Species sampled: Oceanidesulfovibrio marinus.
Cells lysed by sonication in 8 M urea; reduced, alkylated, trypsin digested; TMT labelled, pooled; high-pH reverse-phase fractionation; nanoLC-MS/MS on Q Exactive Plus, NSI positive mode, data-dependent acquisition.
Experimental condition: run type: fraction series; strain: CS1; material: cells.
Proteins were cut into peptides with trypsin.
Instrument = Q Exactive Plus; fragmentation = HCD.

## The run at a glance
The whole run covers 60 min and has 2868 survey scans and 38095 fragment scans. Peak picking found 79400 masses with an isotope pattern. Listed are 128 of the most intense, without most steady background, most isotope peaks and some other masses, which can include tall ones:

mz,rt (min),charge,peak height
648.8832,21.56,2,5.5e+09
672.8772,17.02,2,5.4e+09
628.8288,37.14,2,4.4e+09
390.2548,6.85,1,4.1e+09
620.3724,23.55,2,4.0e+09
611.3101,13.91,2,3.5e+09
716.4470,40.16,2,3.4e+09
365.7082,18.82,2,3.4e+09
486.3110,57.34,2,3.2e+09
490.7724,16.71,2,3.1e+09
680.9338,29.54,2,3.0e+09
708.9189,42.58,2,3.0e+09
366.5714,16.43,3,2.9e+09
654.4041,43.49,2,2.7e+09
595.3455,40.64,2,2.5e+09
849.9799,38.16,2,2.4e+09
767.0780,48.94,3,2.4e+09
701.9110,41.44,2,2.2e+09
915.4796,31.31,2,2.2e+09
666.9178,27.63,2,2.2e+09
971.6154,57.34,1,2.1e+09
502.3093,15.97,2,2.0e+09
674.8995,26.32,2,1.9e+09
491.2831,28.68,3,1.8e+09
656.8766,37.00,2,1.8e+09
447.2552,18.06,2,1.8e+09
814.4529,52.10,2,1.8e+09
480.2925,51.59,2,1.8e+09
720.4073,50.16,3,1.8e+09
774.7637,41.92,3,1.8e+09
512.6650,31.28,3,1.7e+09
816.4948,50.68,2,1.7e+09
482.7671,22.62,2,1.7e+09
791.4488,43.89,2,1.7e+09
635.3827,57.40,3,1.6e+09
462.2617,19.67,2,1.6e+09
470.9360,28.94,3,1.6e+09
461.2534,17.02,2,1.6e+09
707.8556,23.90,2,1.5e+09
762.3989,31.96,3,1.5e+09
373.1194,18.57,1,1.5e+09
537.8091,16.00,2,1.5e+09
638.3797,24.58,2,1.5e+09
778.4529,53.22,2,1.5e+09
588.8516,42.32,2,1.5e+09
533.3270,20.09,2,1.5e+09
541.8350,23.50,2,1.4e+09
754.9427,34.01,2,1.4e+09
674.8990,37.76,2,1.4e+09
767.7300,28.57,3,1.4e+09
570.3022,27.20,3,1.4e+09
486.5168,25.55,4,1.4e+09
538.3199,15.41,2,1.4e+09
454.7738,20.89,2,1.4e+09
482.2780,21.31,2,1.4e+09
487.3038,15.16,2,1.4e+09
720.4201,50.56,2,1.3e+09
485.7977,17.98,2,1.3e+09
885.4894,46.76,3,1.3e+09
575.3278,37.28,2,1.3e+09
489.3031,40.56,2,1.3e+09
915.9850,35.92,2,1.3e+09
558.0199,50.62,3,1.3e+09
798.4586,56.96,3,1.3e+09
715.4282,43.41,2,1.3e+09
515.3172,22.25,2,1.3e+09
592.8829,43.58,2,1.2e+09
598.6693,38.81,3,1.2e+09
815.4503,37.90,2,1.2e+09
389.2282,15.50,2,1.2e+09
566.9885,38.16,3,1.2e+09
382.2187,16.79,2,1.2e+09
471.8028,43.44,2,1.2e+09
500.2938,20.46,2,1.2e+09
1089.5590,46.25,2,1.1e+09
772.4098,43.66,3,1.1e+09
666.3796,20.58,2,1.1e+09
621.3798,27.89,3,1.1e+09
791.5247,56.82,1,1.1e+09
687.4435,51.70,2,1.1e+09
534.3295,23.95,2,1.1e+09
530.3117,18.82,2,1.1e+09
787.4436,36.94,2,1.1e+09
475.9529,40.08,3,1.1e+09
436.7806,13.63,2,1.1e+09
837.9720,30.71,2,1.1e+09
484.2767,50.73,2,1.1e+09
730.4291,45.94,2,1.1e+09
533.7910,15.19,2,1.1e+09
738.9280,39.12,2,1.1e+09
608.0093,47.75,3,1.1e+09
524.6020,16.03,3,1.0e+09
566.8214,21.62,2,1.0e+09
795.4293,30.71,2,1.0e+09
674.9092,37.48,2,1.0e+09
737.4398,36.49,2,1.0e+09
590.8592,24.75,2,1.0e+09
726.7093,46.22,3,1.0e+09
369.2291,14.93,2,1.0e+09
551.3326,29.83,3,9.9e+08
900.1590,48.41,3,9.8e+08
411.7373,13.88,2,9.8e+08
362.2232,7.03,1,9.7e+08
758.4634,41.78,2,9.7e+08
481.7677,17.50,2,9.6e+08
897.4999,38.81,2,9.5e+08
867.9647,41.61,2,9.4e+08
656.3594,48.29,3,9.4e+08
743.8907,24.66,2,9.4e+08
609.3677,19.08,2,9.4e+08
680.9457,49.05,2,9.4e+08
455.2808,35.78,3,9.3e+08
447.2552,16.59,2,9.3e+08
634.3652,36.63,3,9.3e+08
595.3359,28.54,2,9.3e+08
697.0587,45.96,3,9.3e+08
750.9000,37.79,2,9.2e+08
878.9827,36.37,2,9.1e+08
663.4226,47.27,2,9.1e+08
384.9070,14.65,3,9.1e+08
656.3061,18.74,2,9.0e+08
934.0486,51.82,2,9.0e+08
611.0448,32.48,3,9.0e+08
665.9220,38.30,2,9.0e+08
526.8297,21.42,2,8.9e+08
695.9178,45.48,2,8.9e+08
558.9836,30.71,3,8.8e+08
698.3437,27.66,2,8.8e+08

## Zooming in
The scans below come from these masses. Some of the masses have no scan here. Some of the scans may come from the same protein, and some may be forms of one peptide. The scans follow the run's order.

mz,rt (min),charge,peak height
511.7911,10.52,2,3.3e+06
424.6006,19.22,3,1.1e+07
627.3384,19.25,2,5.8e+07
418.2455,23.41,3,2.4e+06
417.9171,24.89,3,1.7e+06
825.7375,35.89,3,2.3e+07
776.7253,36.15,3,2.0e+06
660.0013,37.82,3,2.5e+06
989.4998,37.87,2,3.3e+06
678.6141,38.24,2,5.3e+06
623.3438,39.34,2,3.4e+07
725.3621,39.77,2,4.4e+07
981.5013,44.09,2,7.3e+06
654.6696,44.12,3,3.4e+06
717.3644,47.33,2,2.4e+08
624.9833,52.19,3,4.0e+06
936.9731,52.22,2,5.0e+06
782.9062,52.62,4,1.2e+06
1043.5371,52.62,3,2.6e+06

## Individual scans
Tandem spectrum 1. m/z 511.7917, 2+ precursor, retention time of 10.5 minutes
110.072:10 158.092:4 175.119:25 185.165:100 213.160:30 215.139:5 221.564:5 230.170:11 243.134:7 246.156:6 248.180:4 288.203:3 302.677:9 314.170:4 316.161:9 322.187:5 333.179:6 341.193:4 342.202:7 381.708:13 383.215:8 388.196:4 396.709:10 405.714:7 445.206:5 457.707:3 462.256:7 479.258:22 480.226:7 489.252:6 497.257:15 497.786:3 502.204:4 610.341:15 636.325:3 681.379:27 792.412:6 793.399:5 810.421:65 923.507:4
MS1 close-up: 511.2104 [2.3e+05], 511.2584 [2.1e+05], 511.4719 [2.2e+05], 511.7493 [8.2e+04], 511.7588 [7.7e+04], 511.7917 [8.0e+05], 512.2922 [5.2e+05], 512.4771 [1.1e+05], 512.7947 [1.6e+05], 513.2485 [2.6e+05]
Peaks accounted for: 175.119 y1 +R; 246.156 y2 +A; 383.215 y3 +H; 497.257 y4 +N; 610.341 y5 +L; 681.379 y6 +A; 341.193 y6++; 810.421 y7 +E; 405.714 y7++; 923.507 y8 +I; 462.256 y8++; 213.160 b2 +VI; 342.202 b3 +E; 158.092 y1-NH3; 480.226 y4-NH3; 792.412 y7-H2O; 793.399 y7-NH3; 396.709 y7-H2O++; 185.165 a2; 215.139 IE-CO internal; 243.134 IE internal; 314.170 IEA internal; 110.072 H immonium
Plausible peptides: {"VIEALNHAR": "99%"}
From: Bacterioferritin (DQK91_16975, A0A6P1ZEG7)

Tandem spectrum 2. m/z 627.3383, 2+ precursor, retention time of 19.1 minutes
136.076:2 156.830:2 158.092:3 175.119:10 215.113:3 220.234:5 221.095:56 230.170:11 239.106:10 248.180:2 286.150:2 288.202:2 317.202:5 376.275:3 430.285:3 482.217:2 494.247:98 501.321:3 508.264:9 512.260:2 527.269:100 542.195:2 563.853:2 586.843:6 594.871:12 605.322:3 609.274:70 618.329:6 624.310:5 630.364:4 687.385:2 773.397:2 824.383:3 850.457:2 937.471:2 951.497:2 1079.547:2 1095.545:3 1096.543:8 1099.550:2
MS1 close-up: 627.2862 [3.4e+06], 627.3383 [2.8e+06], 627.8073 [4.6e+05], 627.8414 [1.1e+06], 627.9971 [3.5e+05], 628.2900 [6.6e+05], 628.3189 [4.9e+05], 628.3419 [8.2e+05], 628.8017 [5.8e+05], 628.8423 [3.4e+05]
Peaks accounted for: 175.119 y1 +R; 624.310 y6; 824.383 y8 +AE; 937.471 y9 +L; 317.202 b1 +(+229.16)-S; 430.285 b2 +L; 501.321 b3 +A; 630.364 b4 +E; 687.385 b5 +G; 951.497 b7 +YT; 1079.547 b9 +AG; 158.092 y1-NH3; 215.113 y2-NH3; 286.150 y3-NH3; 618.329 p-H2O++; 136.076 Y immonium; 230.170 tag ion
Plausible peptides: {"(+229.16)-SLAEGYTAGR": "90%"}
From: FAD-dependent oxidoreductase (E8L03_11030, A0ABX6NGM8)

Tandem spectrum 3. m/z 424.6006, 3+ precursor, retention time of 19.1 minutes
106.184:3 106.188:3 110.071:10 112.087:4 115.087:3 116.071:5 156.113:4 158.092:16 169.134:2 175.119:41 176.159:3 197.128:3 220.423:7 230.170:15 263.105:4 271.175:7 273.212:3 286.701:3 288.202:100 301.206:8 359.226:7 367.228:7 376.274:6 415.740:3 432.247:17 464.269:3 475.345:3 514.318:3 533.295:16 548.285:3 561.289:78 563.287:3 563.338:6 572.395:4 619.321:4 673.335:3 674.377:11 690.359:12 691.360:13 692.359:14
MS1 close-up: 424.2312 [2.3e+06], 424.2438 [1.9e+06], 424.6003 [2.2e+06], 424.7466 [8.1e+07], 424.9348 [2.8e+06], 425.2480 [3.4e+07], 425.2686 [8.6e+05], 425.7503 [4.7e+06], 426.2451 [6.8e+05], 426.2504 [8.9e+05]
Peaks accounted for: 376.274 y1 +K(+229.16); 475.345 y2 +V; 572.395 y3 +P; 286.701 y3++; 301.206 b1 +(+229.16)-A; 464.269 b2 +Y; 563.338 b3 +V; 273.212 a1; 110.071 H immonium; 230.170 tag ion
Plausible peptides: {"(+229.16)-AYVHPVK(+229.16)": "90%"}
From: Choline dehydrogenase (betA, A0ABX6NM91)

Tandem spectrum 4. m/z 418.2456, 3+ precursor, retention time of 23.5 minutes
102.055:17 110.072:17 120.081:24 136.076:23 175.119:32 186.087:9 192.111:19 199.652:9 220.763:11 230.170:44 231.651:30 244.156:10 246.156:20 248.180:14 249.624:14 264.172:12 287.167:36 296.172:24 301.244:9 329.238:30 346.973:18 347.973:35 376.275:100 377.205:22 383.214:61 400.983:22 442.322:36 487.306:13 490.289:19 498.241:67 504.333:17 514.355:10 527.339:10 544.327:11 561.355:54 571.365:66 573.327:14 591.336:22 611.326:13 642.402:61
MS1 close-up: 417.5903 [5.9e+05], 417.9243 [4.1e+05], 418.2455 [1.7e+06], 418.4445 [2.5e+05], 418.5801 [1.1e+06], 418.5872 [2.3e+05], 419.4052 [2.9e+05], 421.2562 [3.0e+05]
Compared with scan 1, the neutral mass is about 230.15 Da heavier. Recurring here: that scan's y1, y2 and y3.
Peaks accounted for: 175.119 y1 +R; 246.156 y2 +A; 383.214 y3 +H; 192.111 y3++; 498.241 y4 +N(+0.98); 249.624 y4++; 611.326 y5 +L; 329.238 b1 +(+229.16)-V; 442.322 b2 +I; 571.365 b3 +E; 642.402 b4 +A; 301.244 a1; 102.055 E immonium; 110.072 H immonium; 230.170 tag ion
Plausible peptides: {"(+229.16)-VIEALN(+0.98)HAR": "99%"}
From: Bacterioferritin (DQK91_16975, A0A6P1ZEG7)

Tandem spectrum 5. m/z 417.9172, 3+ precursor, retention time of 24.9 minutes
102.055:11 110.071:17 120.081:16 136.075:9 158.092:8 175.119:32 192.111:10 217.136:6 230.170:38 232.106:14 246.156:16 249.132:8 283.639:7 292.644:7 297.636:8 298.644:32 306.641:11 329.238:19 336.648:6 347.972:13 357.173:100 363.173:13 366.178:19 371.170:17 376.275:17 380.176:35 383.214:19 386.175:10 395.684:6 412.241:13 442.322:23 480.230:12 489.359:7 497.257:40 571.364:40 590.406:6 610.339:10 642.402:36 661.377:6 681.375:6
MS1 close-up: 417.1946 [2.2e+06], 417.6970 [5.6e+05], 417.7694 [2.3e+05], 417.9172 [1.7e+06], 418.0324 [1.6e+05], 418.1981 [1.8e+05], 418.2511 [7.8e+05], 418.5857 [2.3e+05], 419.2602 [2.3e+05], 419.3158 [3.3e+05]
Compared with scan 1, the neutral mass is about 229.16 Da heavier. The peaks in common include that scan's y1, y2, y3, y4, y5 and y6. Shifted by that mass: scan 1's b2 to 442.322, b3 to 571.364.
Peaks accounted for: 175.119 y1 +R; 246.156 y2 +A; 383.214 y3 +H; 192.111 y3++; 497.257 y4 +N; 249.132 y4++; 610.339 y5 +L; 681.375 y6 +A; 329.238 b1 +(+229.16)-V; 442.322 b2 +I; 571.364 b3 +E; 642.402 b4 +A; 158.092 y1-NH3; 480.230 y4-NH3; 412.241 p-NH3+++; 102.055 E immonium; 110.071 H immonium; 230.170 tag ion
Plausible peptides: {"(+229.16)-VIEALNHAR": "99%"}
From: Bacterioferritin (DQK91_16975, A0A6P1ZEG7)

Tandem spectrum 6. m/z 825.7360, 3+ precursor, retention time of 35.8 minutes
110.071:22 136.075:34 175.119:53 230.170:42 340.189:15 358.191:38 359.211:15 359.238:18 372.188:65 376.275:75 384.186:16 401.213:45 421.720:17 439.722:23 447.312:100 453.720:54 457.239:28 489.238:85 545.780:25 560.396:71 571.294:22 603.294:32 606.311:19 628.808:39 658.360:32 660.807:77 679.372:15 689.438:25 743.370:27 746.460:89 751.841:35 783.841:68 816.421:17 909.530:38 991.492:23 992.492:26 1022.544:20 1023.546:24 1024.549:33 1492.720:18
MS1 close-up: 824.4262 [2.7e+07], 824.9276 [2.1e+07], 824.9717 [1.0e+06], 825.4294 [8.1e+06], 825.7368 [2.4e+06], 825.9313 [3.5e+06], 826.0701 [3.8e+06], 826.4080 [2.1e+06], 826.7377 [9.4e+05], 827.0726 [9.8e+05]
Peaks accounted for: 376.275 y1 +K(+229.16); 447.312 y2 +A; 560.396 y3 +L; 689.438 y4 +E; 746.460 y5 +G; 909.530 y6 +Y; 1024.549 y7 +D; 606.311 b3 +(+229.16)-M(+15.99)TQ; 743.370 b4 +H; 372.188 b4++; 453.720 b5++ +Y; 489.238 b6++ +A; 545.780 b7++ +L; 603.294 b8++ +D; 660.807 b9++ +D; 783.841 b11++ +MD; 679.372 b4-CH4SO; 110.071 H immonium; 136.075 Y immonium; 230.170 tag ion
Plausible peptides: {"(+229.16)-M(+15.99)TQHYALDDMDYGELAK(+229.16)": "99%"}
From: Bacterioferritin (DQK91_16975, A0A6P1ZEG7)

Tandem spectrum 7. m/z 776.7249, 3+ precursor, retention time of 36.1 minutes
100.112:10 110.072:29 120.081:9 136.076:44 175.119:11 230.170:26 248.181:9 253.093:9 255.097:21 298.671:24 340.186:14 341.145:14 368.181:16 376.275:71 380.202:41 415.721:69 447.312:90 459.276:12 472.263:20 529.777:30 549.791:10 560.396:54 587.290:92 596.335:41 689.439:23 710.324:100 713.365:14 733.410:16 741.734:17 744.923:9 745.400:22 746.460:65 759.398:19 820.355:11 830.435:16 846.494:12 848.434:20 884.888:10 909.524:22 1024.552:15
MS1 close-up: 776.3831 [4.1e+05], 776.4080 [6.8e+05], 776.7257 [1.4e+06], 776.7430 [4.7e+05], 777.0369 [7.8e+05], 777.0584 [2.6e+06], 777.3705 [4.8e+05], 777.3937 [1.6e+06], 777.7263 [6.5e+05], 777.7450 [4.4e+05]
Relative to scan 6, the neutral mass is about 147.03 Da lighter. Shared peaks include scan 6's y1, y2, y3, y4, y5, y6 and y7. Shifted by that mass, divided by the ion's charge: scan 6's b3 to 459.276 (b2 here), b4 to 596.335 (b3 here), b4++ to 298.671 (b3++ here), b5++ to 380.202 (b4++ here), b6++ to 415.721 (b5++ here).
Peaks accounted for: 376.275 y1 +K(+229.16); 447.312 y2 +A; 560.396 y3 +L; 689.439 y4 +E; 746.460 y5 +G; 909.524 y6 +Y; 1024.552 y7 +D; 459.276 b2 +(+229.16)-TQ; 596.335 b3 +H; 298.671 b3++; 759.398 b4 +Y; 380.202 b4++; 830.435 b5 +A; 415.721 b5++; 472.263 b6++ +L; 529.777 b7++ +D; 587.290 b8++ +D; 710.324 b10++ +MD; 884.888 b13++ +YGE; 110.072 H immonium; 136.076 Y immonium; 230.170 tag ion
Plausible peptides: {"(+229.16)-TQHYALDDMDYGELAK(+229.16)": "99%"}
From: Bacterioferritin (DQK91_16975, A0A6P1ZEG7)

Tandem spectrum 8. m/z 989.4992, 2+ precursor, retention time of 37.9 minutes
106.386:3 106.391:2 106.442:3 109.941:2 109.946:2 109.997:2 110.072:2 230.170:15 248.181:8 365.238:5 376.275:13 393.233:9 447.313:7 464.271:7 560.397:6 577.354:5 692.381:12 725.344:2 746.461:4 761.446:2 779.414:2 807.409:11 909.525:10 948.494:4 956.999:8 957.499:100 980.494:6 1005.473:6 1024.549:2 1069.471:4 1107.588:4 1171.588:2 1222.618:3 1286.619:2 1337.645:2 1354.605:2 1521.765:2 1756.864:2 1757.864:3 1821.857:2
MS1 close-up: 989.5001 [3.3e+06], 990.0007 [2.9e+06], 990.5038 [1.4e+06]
Against scan 6, the neutral mass is about 497.20 Da lighter. The peaks in common include scan 6's y1, y2, y3, y5, y6 and y7.
Peaks accounted for: 376.275 y1 +K(+229.16); 447.313 y2 +A; 560.397 y3 +L; 746.461 y5 +GE; 909.525 y6 +Y; 1024.549 y7 +D; 1171.588 y8 +M(+15.99); 1286.619 y9 +D; 393.233 b1 +(+229.16)-Y; 464.271 b2 +A; 577.354 b3 +L; 692.381 b4 +D; 807.409 b5 +D; 1069.471 b7 +M(+15.99)D; 1107.588 y8-CH4SO; 1222.618 y9-CH4SO; 1337.645 y10-CH4SO; 1521.765 y12-CH4SO; 1005.473 b7-CH4SO; 1354.605 b10-CH4SO; 365.238 a1; 779.414 a5; 957.499 p-CH4SO++; 980.494 p-H2O++; 230.170 tag ion
Plausible peptides: {"(+229.16)-YALDDM(+15.99)DYGELAK(+229.16)": "99%"}
From: Bacterioferritin (DQK91_16975, A0A6P1ZEG7)

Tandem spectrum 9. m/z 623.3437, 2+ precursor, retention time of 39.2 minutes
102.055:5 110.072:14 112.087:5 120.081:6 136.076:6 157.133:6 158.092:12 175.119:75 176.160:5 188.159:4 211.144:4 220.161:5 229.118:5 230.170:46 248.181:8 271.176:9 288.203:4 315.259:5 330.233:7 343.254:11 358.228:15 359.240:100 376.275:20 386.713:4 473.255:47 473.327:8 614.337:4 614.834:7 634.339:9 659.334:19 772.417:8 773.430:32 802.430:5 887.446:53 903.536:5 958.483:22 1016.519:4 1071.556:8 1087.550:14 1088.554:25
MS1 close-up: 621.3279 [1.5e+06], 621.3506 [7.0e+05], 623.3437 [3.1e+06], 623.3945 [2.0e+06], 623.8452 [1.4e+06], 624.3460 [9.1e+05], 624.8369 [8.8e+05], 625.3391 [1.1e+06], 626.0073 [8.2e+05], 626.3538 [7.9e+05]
Peaks accounted for: 175.119 y1 +R; 288.203 y2 +I; 359.240 y3 +A; 773.430 y6 +WID; 358.228 b1 +(+229.16)-Q; 473.255 b2 +D; 659.334 b3 +W; 772.417 b4 +I; 887.446 b5 +D; 958.483 b6 +A; 1071.556 b7 +I; 158.092 y1-NH3; 271.176 y2-NH3; 330.233 a1; 614.337 p-H2O++; 614.834 p-NH3++; 229.118 ID internal; 112.087 R-NH3 immonium; 230.170 tag ion
Plausible peptides: {"(+229.16)-QDWIDAIR": "99%"}
From: Choline dehydrogenase (betA, A0ABX6NM91)

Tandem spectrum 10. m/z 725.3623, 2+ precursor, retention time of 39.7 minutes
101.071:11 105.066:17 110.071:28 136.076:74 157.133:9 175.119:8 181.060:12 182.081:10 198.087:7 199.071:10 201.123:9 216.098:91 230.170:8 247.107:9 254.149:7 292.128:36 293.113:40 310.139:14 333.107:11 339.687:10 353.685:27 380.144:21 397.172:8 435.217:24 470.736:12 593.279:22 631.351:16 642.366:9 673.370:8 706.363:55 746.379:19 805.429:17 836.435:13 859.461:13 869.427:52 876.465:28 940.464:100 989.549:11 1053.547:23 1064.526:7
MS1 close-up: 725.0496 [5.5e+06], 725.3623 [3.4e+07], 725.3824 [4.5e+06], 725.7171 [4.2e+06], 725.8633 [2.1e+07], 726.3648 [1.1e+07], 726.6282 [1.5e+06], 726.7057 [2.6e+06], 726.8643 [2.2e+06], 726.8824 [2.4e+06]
Peaks accounted for: 182.081 y1 +Y; 310.139 y2 +Q; 397.172 y3 +S; 593.279 b3 +(+229.16)-SM(+15.99)E; 706.363 b4 +L; 869.427 b5 +Y; 940.464 b6 +A; 1053.547 b7 +I; 292.128 y2-H2O; 293.113 y2-NH3; 380.144 y3-NH3; 642.366 b4-CH4SO; 805.429 b5-CH4SO; 876.465 b6-CH4SO; 989.549 b7-CH4SO; 198.087 SQ-H2O internal; 201.123 IS internal; 216.098 SQ internal; 101.071 Q immonium; 136.076 Y immonium; 230.170 tag ion
Plausible peptides: {"(+229.16)-SM(+15.99)ELYAISQY": "99%"}
From: Bacterioferritin (DQK91_16975, A0A6P1ZEG7)

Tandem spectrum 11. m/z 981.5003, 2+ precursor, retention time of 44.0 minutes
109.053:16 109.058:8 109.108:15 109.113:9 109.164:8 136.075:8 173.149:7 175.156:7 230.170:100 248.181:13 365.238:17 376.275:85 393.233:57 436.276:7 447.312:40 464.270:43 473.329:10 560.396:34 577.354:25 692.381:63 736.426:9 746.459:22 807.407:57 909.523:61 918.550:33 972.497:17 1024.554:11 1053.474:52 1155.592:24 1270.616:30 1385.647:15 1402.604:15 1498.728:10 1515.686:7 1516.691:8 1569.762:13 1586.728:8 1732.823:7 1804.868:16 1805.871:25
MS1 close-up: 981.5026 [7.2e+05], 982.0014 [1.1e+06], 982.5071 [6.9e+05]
Compared with scan 8, the neutral mass is about 16.00 Da lighter. Shared peaks include that scan's b4, b5, y1, y2, y3, y5, y6 and y7. Moved by the same mass: scan 8's b7 to 1053.474, y8 to 1155.592, y9 to 1270.616.
Peaks accounted for: 376.275 y1 +K(+229.16); 447.312 y2 +A; 560.396 y3 +L; 746.459 y5 +GE; 909.523 y6 +Y; 1024.554 y7 +D; 1155.592 y8 +M; 1270.616 y9 +D; 1385.647 y10 +D; 1498.728 y11 +L; 1569.762 y12 +A; 393.233 b1 +(+229.16)-Y; 464.270 b2 +A; 577.354 b3 +L; 692.381 b4 +D; 807.407 b5 +D; 1053.474 b7 +MD; 1402.604 b10 +YGE; 1515.686 b11 +L; 1586.728 b12 +A; 365.238 a1; 436.276 a2; 972.497 p-H2O++; 136.075 Y immonium; 230.170 tag ion; 1516.691 b11 13C
Plausible peptides: {"(+229.16)-YALDDMDYGELAK(+229.16)": "99%"}
From: Bacterioferritin (DQK91_16975, A0A6P1ZEG7)

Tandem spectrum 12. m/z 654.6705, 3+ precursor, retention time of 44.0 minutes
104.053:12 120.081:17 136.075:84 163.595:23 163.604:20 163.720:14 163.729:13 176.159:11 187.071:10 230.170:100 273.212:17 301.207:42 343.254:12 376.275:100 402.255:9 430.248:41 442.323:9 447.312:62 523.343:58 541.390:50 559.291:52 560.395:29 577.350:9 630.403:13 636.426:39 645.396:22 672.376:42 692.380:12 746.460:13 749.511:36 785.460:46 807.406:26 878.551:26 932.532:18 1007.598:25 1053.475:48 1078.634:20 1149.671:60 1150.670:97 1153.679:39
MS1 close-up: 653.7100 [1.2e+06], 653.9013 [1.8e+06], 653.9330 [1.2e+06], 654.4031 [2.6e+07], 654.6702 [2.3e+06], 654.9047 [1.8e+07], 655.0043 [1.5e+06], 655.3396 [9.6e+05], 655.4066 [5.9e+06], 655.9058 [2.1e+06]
Same neutral mass as scan 11, in a different charge state and at about the same time. The peaks in common include scan 11's b3, b4, b5, b7, y1, y2, y3 and y5.
Peaks accounted for: 376.275 y1 +K(+229.16); 447.312 y2 +A; 560.395 y3 +L; 746.460 y5 +GE; 577.350 b3 +(+229.16)-YAL; 692.380 b4 +D; 807.406 b5 +D; 1053.475 b7 +MD; 104.053 M immonium; 136.075 Y immonium; 230.170 tag ion
Plausible peptides: {"(+229.16)-YALDDMDYGELAK(+229.16)": "98%"}
From: Bacterioferritin (DQK91_16975, A0A6P1ZEG7)

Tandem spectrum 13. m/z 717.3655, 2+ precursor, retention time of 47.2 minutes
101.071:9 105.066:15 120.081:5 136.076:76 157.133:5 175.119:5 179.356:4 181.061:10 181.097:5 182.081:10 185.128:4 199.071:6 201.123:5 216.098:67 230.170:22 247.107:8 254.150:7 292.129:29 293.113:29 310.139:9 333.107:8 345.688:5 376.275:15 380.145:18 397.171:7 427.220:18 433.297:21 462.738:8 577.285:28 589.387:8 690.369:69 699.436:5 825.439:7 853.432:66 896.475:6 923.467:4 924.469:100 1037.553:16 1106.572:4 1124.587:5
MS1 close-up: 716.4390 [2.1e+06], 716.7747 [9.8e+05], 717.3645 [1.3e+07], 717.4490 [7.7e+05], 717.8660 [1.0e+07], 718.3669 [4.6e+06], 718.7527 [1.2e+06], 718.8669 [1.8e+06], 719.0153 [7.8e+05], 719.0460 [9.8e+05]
Compared with scan 10, the neutral mass is about 15.99 Da lighter. Shared peaks include scan 10's y1, y2 and y3. Moved by the same mass: scan 10's b3 to 577.285, b4 to 690.369, b5 to 853.432, b6 to 924.469, b7 to 1037.553.
Peaks accounted for: 182.081 y1 +Y; 310.139 y2 +Q; 397.171 y3 +S; 577.285 b3 +(+229.16)-SME; 690.369 b4 +L; 853.432 b5 +Y; 924.469 b6 +A; 1037.553 b7 +I; 1124.587 b8 +S; 292.129 y2-H2O; 293.113 y2-NH3; 380.145 y3-NH3; 1106.572 b8-H2O; 825.439 a5; 896.475 a6; 157.133 AI-CO internal; 185.128 AI internal; 201.123 IS internal; 216.098 SQ internal; 101.071 Q immonium; 136.076 Y immonium; 230.170 tag ion
Plausible peptides: {"(+229.16)-SMELYAISQY": "99%"}
From: Bacterioferritin (DQK91_16975, A0A6P1ZEG7)

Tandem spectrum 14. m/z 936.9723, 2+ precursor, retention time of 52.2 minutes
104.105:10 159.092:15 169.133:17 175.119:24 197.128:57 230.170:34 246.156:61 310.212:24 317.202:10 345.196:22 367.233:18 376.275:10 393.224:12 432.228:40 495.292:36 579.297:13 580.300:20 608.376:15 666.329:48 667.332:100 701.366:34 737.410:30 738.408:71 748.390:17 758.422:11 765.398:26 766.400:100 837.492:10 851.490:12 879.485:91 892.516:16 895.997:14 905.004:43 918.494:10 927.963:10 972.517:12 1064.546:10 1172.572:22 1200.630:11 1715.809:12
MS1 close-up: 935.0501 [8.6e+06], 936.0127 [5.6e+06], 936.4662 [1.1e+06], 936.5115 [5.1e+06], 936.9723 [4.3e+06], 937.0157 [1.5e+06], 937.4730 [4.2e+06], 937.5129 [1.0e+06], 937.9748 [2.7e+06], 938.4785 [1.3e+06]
Peaks accounted for: 175.119 y1 +R; 393.224 y3 +AF; 1172.572 y9; 345.196 b1 +(+229.16)-D; 701.366 b5; 1064.546 b8 +YTV; 317.202 a1; 927.963 p-H2O++; 159.092 W immonium; 230.170 tag ion
Plausible peptides: {"(+229.16)-DAGLDYTVWTEAFR": "90%"}
From: FAD-dependent oxidoreductase (E8L03_11030, A0ABX6NGM8)

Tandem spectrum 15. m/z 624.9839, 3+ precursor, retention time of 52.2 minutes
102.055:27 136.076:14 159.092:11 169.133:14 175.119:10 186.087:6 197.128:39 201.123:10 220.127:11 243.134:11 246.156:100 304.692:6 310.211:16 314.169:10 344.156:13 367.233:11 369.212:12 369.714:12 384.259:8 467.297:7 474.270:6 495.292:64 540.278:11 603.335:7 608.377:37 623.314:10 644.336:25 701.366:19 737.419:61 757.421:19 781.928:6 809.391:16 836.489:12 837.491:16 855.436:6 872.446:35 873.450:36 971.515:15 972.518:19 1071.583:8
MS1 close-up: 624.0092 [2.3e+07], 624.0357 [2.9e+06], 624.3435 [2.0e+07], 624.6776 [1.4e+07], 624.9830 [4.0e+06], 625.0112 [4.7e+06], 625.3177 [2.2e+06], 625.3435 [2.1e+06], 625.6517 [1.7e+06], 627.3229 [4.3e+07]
Peaks accounted for: 175.119 y1 +R; 623.314 y5; 809.391 y6 +W; 701.366 b5; 102.055 E immonium; 136.076 Y immonium; 159.092 W immonium
Plausible peptides: {"(+229.16)-DAGLDYTVWTEAFR": "90%"}
From: FAD-dependent oxidoreductase (E8L03_11030, A0ABX6NGM8)

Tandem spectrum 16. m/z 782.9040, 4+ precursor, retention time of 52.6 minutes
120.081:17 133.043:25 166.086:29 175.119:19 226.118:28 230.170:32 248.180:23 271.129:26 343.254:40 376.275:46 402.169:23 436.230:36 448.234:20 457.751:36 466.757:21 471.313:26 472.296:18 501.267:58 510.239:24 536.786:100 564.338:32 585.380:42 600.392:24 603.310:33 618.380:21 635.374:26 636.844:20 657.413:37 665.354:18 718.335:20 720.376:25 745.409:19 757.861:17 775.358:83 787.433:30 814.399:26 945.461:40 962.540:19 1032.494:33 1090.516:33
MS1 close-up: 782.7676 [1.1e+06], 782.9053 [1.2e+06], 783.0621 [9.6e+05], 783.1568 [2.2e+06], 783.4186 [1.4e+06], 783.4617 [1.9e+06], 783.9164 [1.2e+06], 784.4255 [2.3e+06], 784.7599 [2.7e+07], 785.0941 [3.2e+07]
Peaks accounted for: 175.119 y1 +R; 603.310 y5; 718.335 y6 +N(+0.98); 775.358 y7 +G; 945.461 y9 +GI; 1032.494 y10 +S; 472.296 b2 +(+229.16)-EI; 585.380 b3 +I; 745.409 b4 +C(+57.02); 1090.516 b8; 133.043 C(cam) immonium; 230.170 tag ion
Plausible peptides: {"(+229.16)-EIIC(+57.02)C(+57.02)GGAINSPQLLQLSGIGN(+0.98)GEELR": "90%"}
From: Choline dehydrogenase (betA, A0ABX6NM91)

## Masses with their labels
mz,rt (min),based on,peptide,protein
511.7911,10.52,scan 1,VIEALNHAR,Bacterioferritin (A0A6P1ZEG7)
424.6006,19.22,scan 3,(+229.16)-AYVHPVK(+229.16),betA
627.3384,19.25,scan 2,(+229.16)-SLAEGYTAGR,FAD-dependent oxidoreductase (A0ABX6NGM8)
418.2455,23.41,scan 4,(+229.16)-VIEALN(+0.98)HAR,Bacterioferritin (A0A6P1ZEG7)
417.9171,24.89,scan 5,(+229.16)-VIEALNHAR,Bacterioferritin (A0A6P1ZEG7)
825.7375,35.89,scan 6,(+229.16)-M(+15.99)TQHYALDDMDYGELAK(+229.16),Bacterioferritin (A0A6P1ZEG7)
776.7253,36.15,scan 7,(+229.16)-TQHYALDDMDYGELAK(+229.16),Bacterioferritin (A0A6P1ZEG7)
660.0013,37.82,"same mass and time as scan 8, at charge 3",(+229.16)-YALDDM(+15.99)DYGELAK(+229.16),Bacterioferritin (A0A6P1ZEG7)
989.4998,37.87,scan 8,(+229.16)-YALDDM(+15.99)DYGELAK(+229.16),Bacterioferritin (A0A6P1ZEG7)
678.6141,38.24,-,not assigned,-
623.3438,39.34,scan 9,(+229.16)-QDWIDAIR,betA
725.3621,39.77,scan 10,(+229.16)-SM(+15.99)ELYAISQY,Bacterioferritin (A0A6P1ZEG7)
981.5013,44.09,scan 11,(+229.16)-YALDDMDYGELAK(+229.16),Bacterioferritin (A0A6P1ZEG7)
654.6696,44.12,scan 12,(+229.16)-YALDDMDYGELAK(+229.16),Bacterioferritin (A0A6P1ZEG7)
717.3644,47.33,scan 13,(+229.16)-SMELYAISQY,Bacterioferritin (A0A6P1ZEG7)
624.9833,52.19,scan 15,(+229.16)-DAGLDYTVWTEAFR,FAD-dependent oxidoreductase (A0ABX6NGM8)
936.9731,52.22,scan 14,(+229.16)-DAGLDYTVWTEAFR,FAD-dependent oxidoreductase (A0ABX6NGM8)
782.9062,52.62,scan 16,(+229.16)-EIIC(+57.02)C(+57.02)GGAINSPQLLQLSGIGN(+0.98)GEELR,betA
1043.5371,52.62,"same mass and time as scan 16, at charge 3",(+229.16)-EIIC(+57.02)C(+57.02)GGAINSPQLLQLSGIGN(+0.98)GEELR,betA

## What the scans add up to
- Scans 1, 4, 5, 6, 7, 8, 10, 11, 12 and 13: 5 peptides of Bacterioferritin (DQK91_16975, A0A6P1ZEG7). These scans cover residues 10-45 of its 176 residues.
- Scans 2, 14 and 15: 2 peptides of FAD-dependent oxidoreductase (E8L03_11030, A0ABX6NGM8). These scans cover residues 366-379 and 384-393 of its 489 residues.
- Scans 3, 9 and 16: 3 peptides of Choline dehydrogenase (betA, A0ABX6NM91). These scans cover residues 203-209, 250-276 and 419-426 of its 555 residues.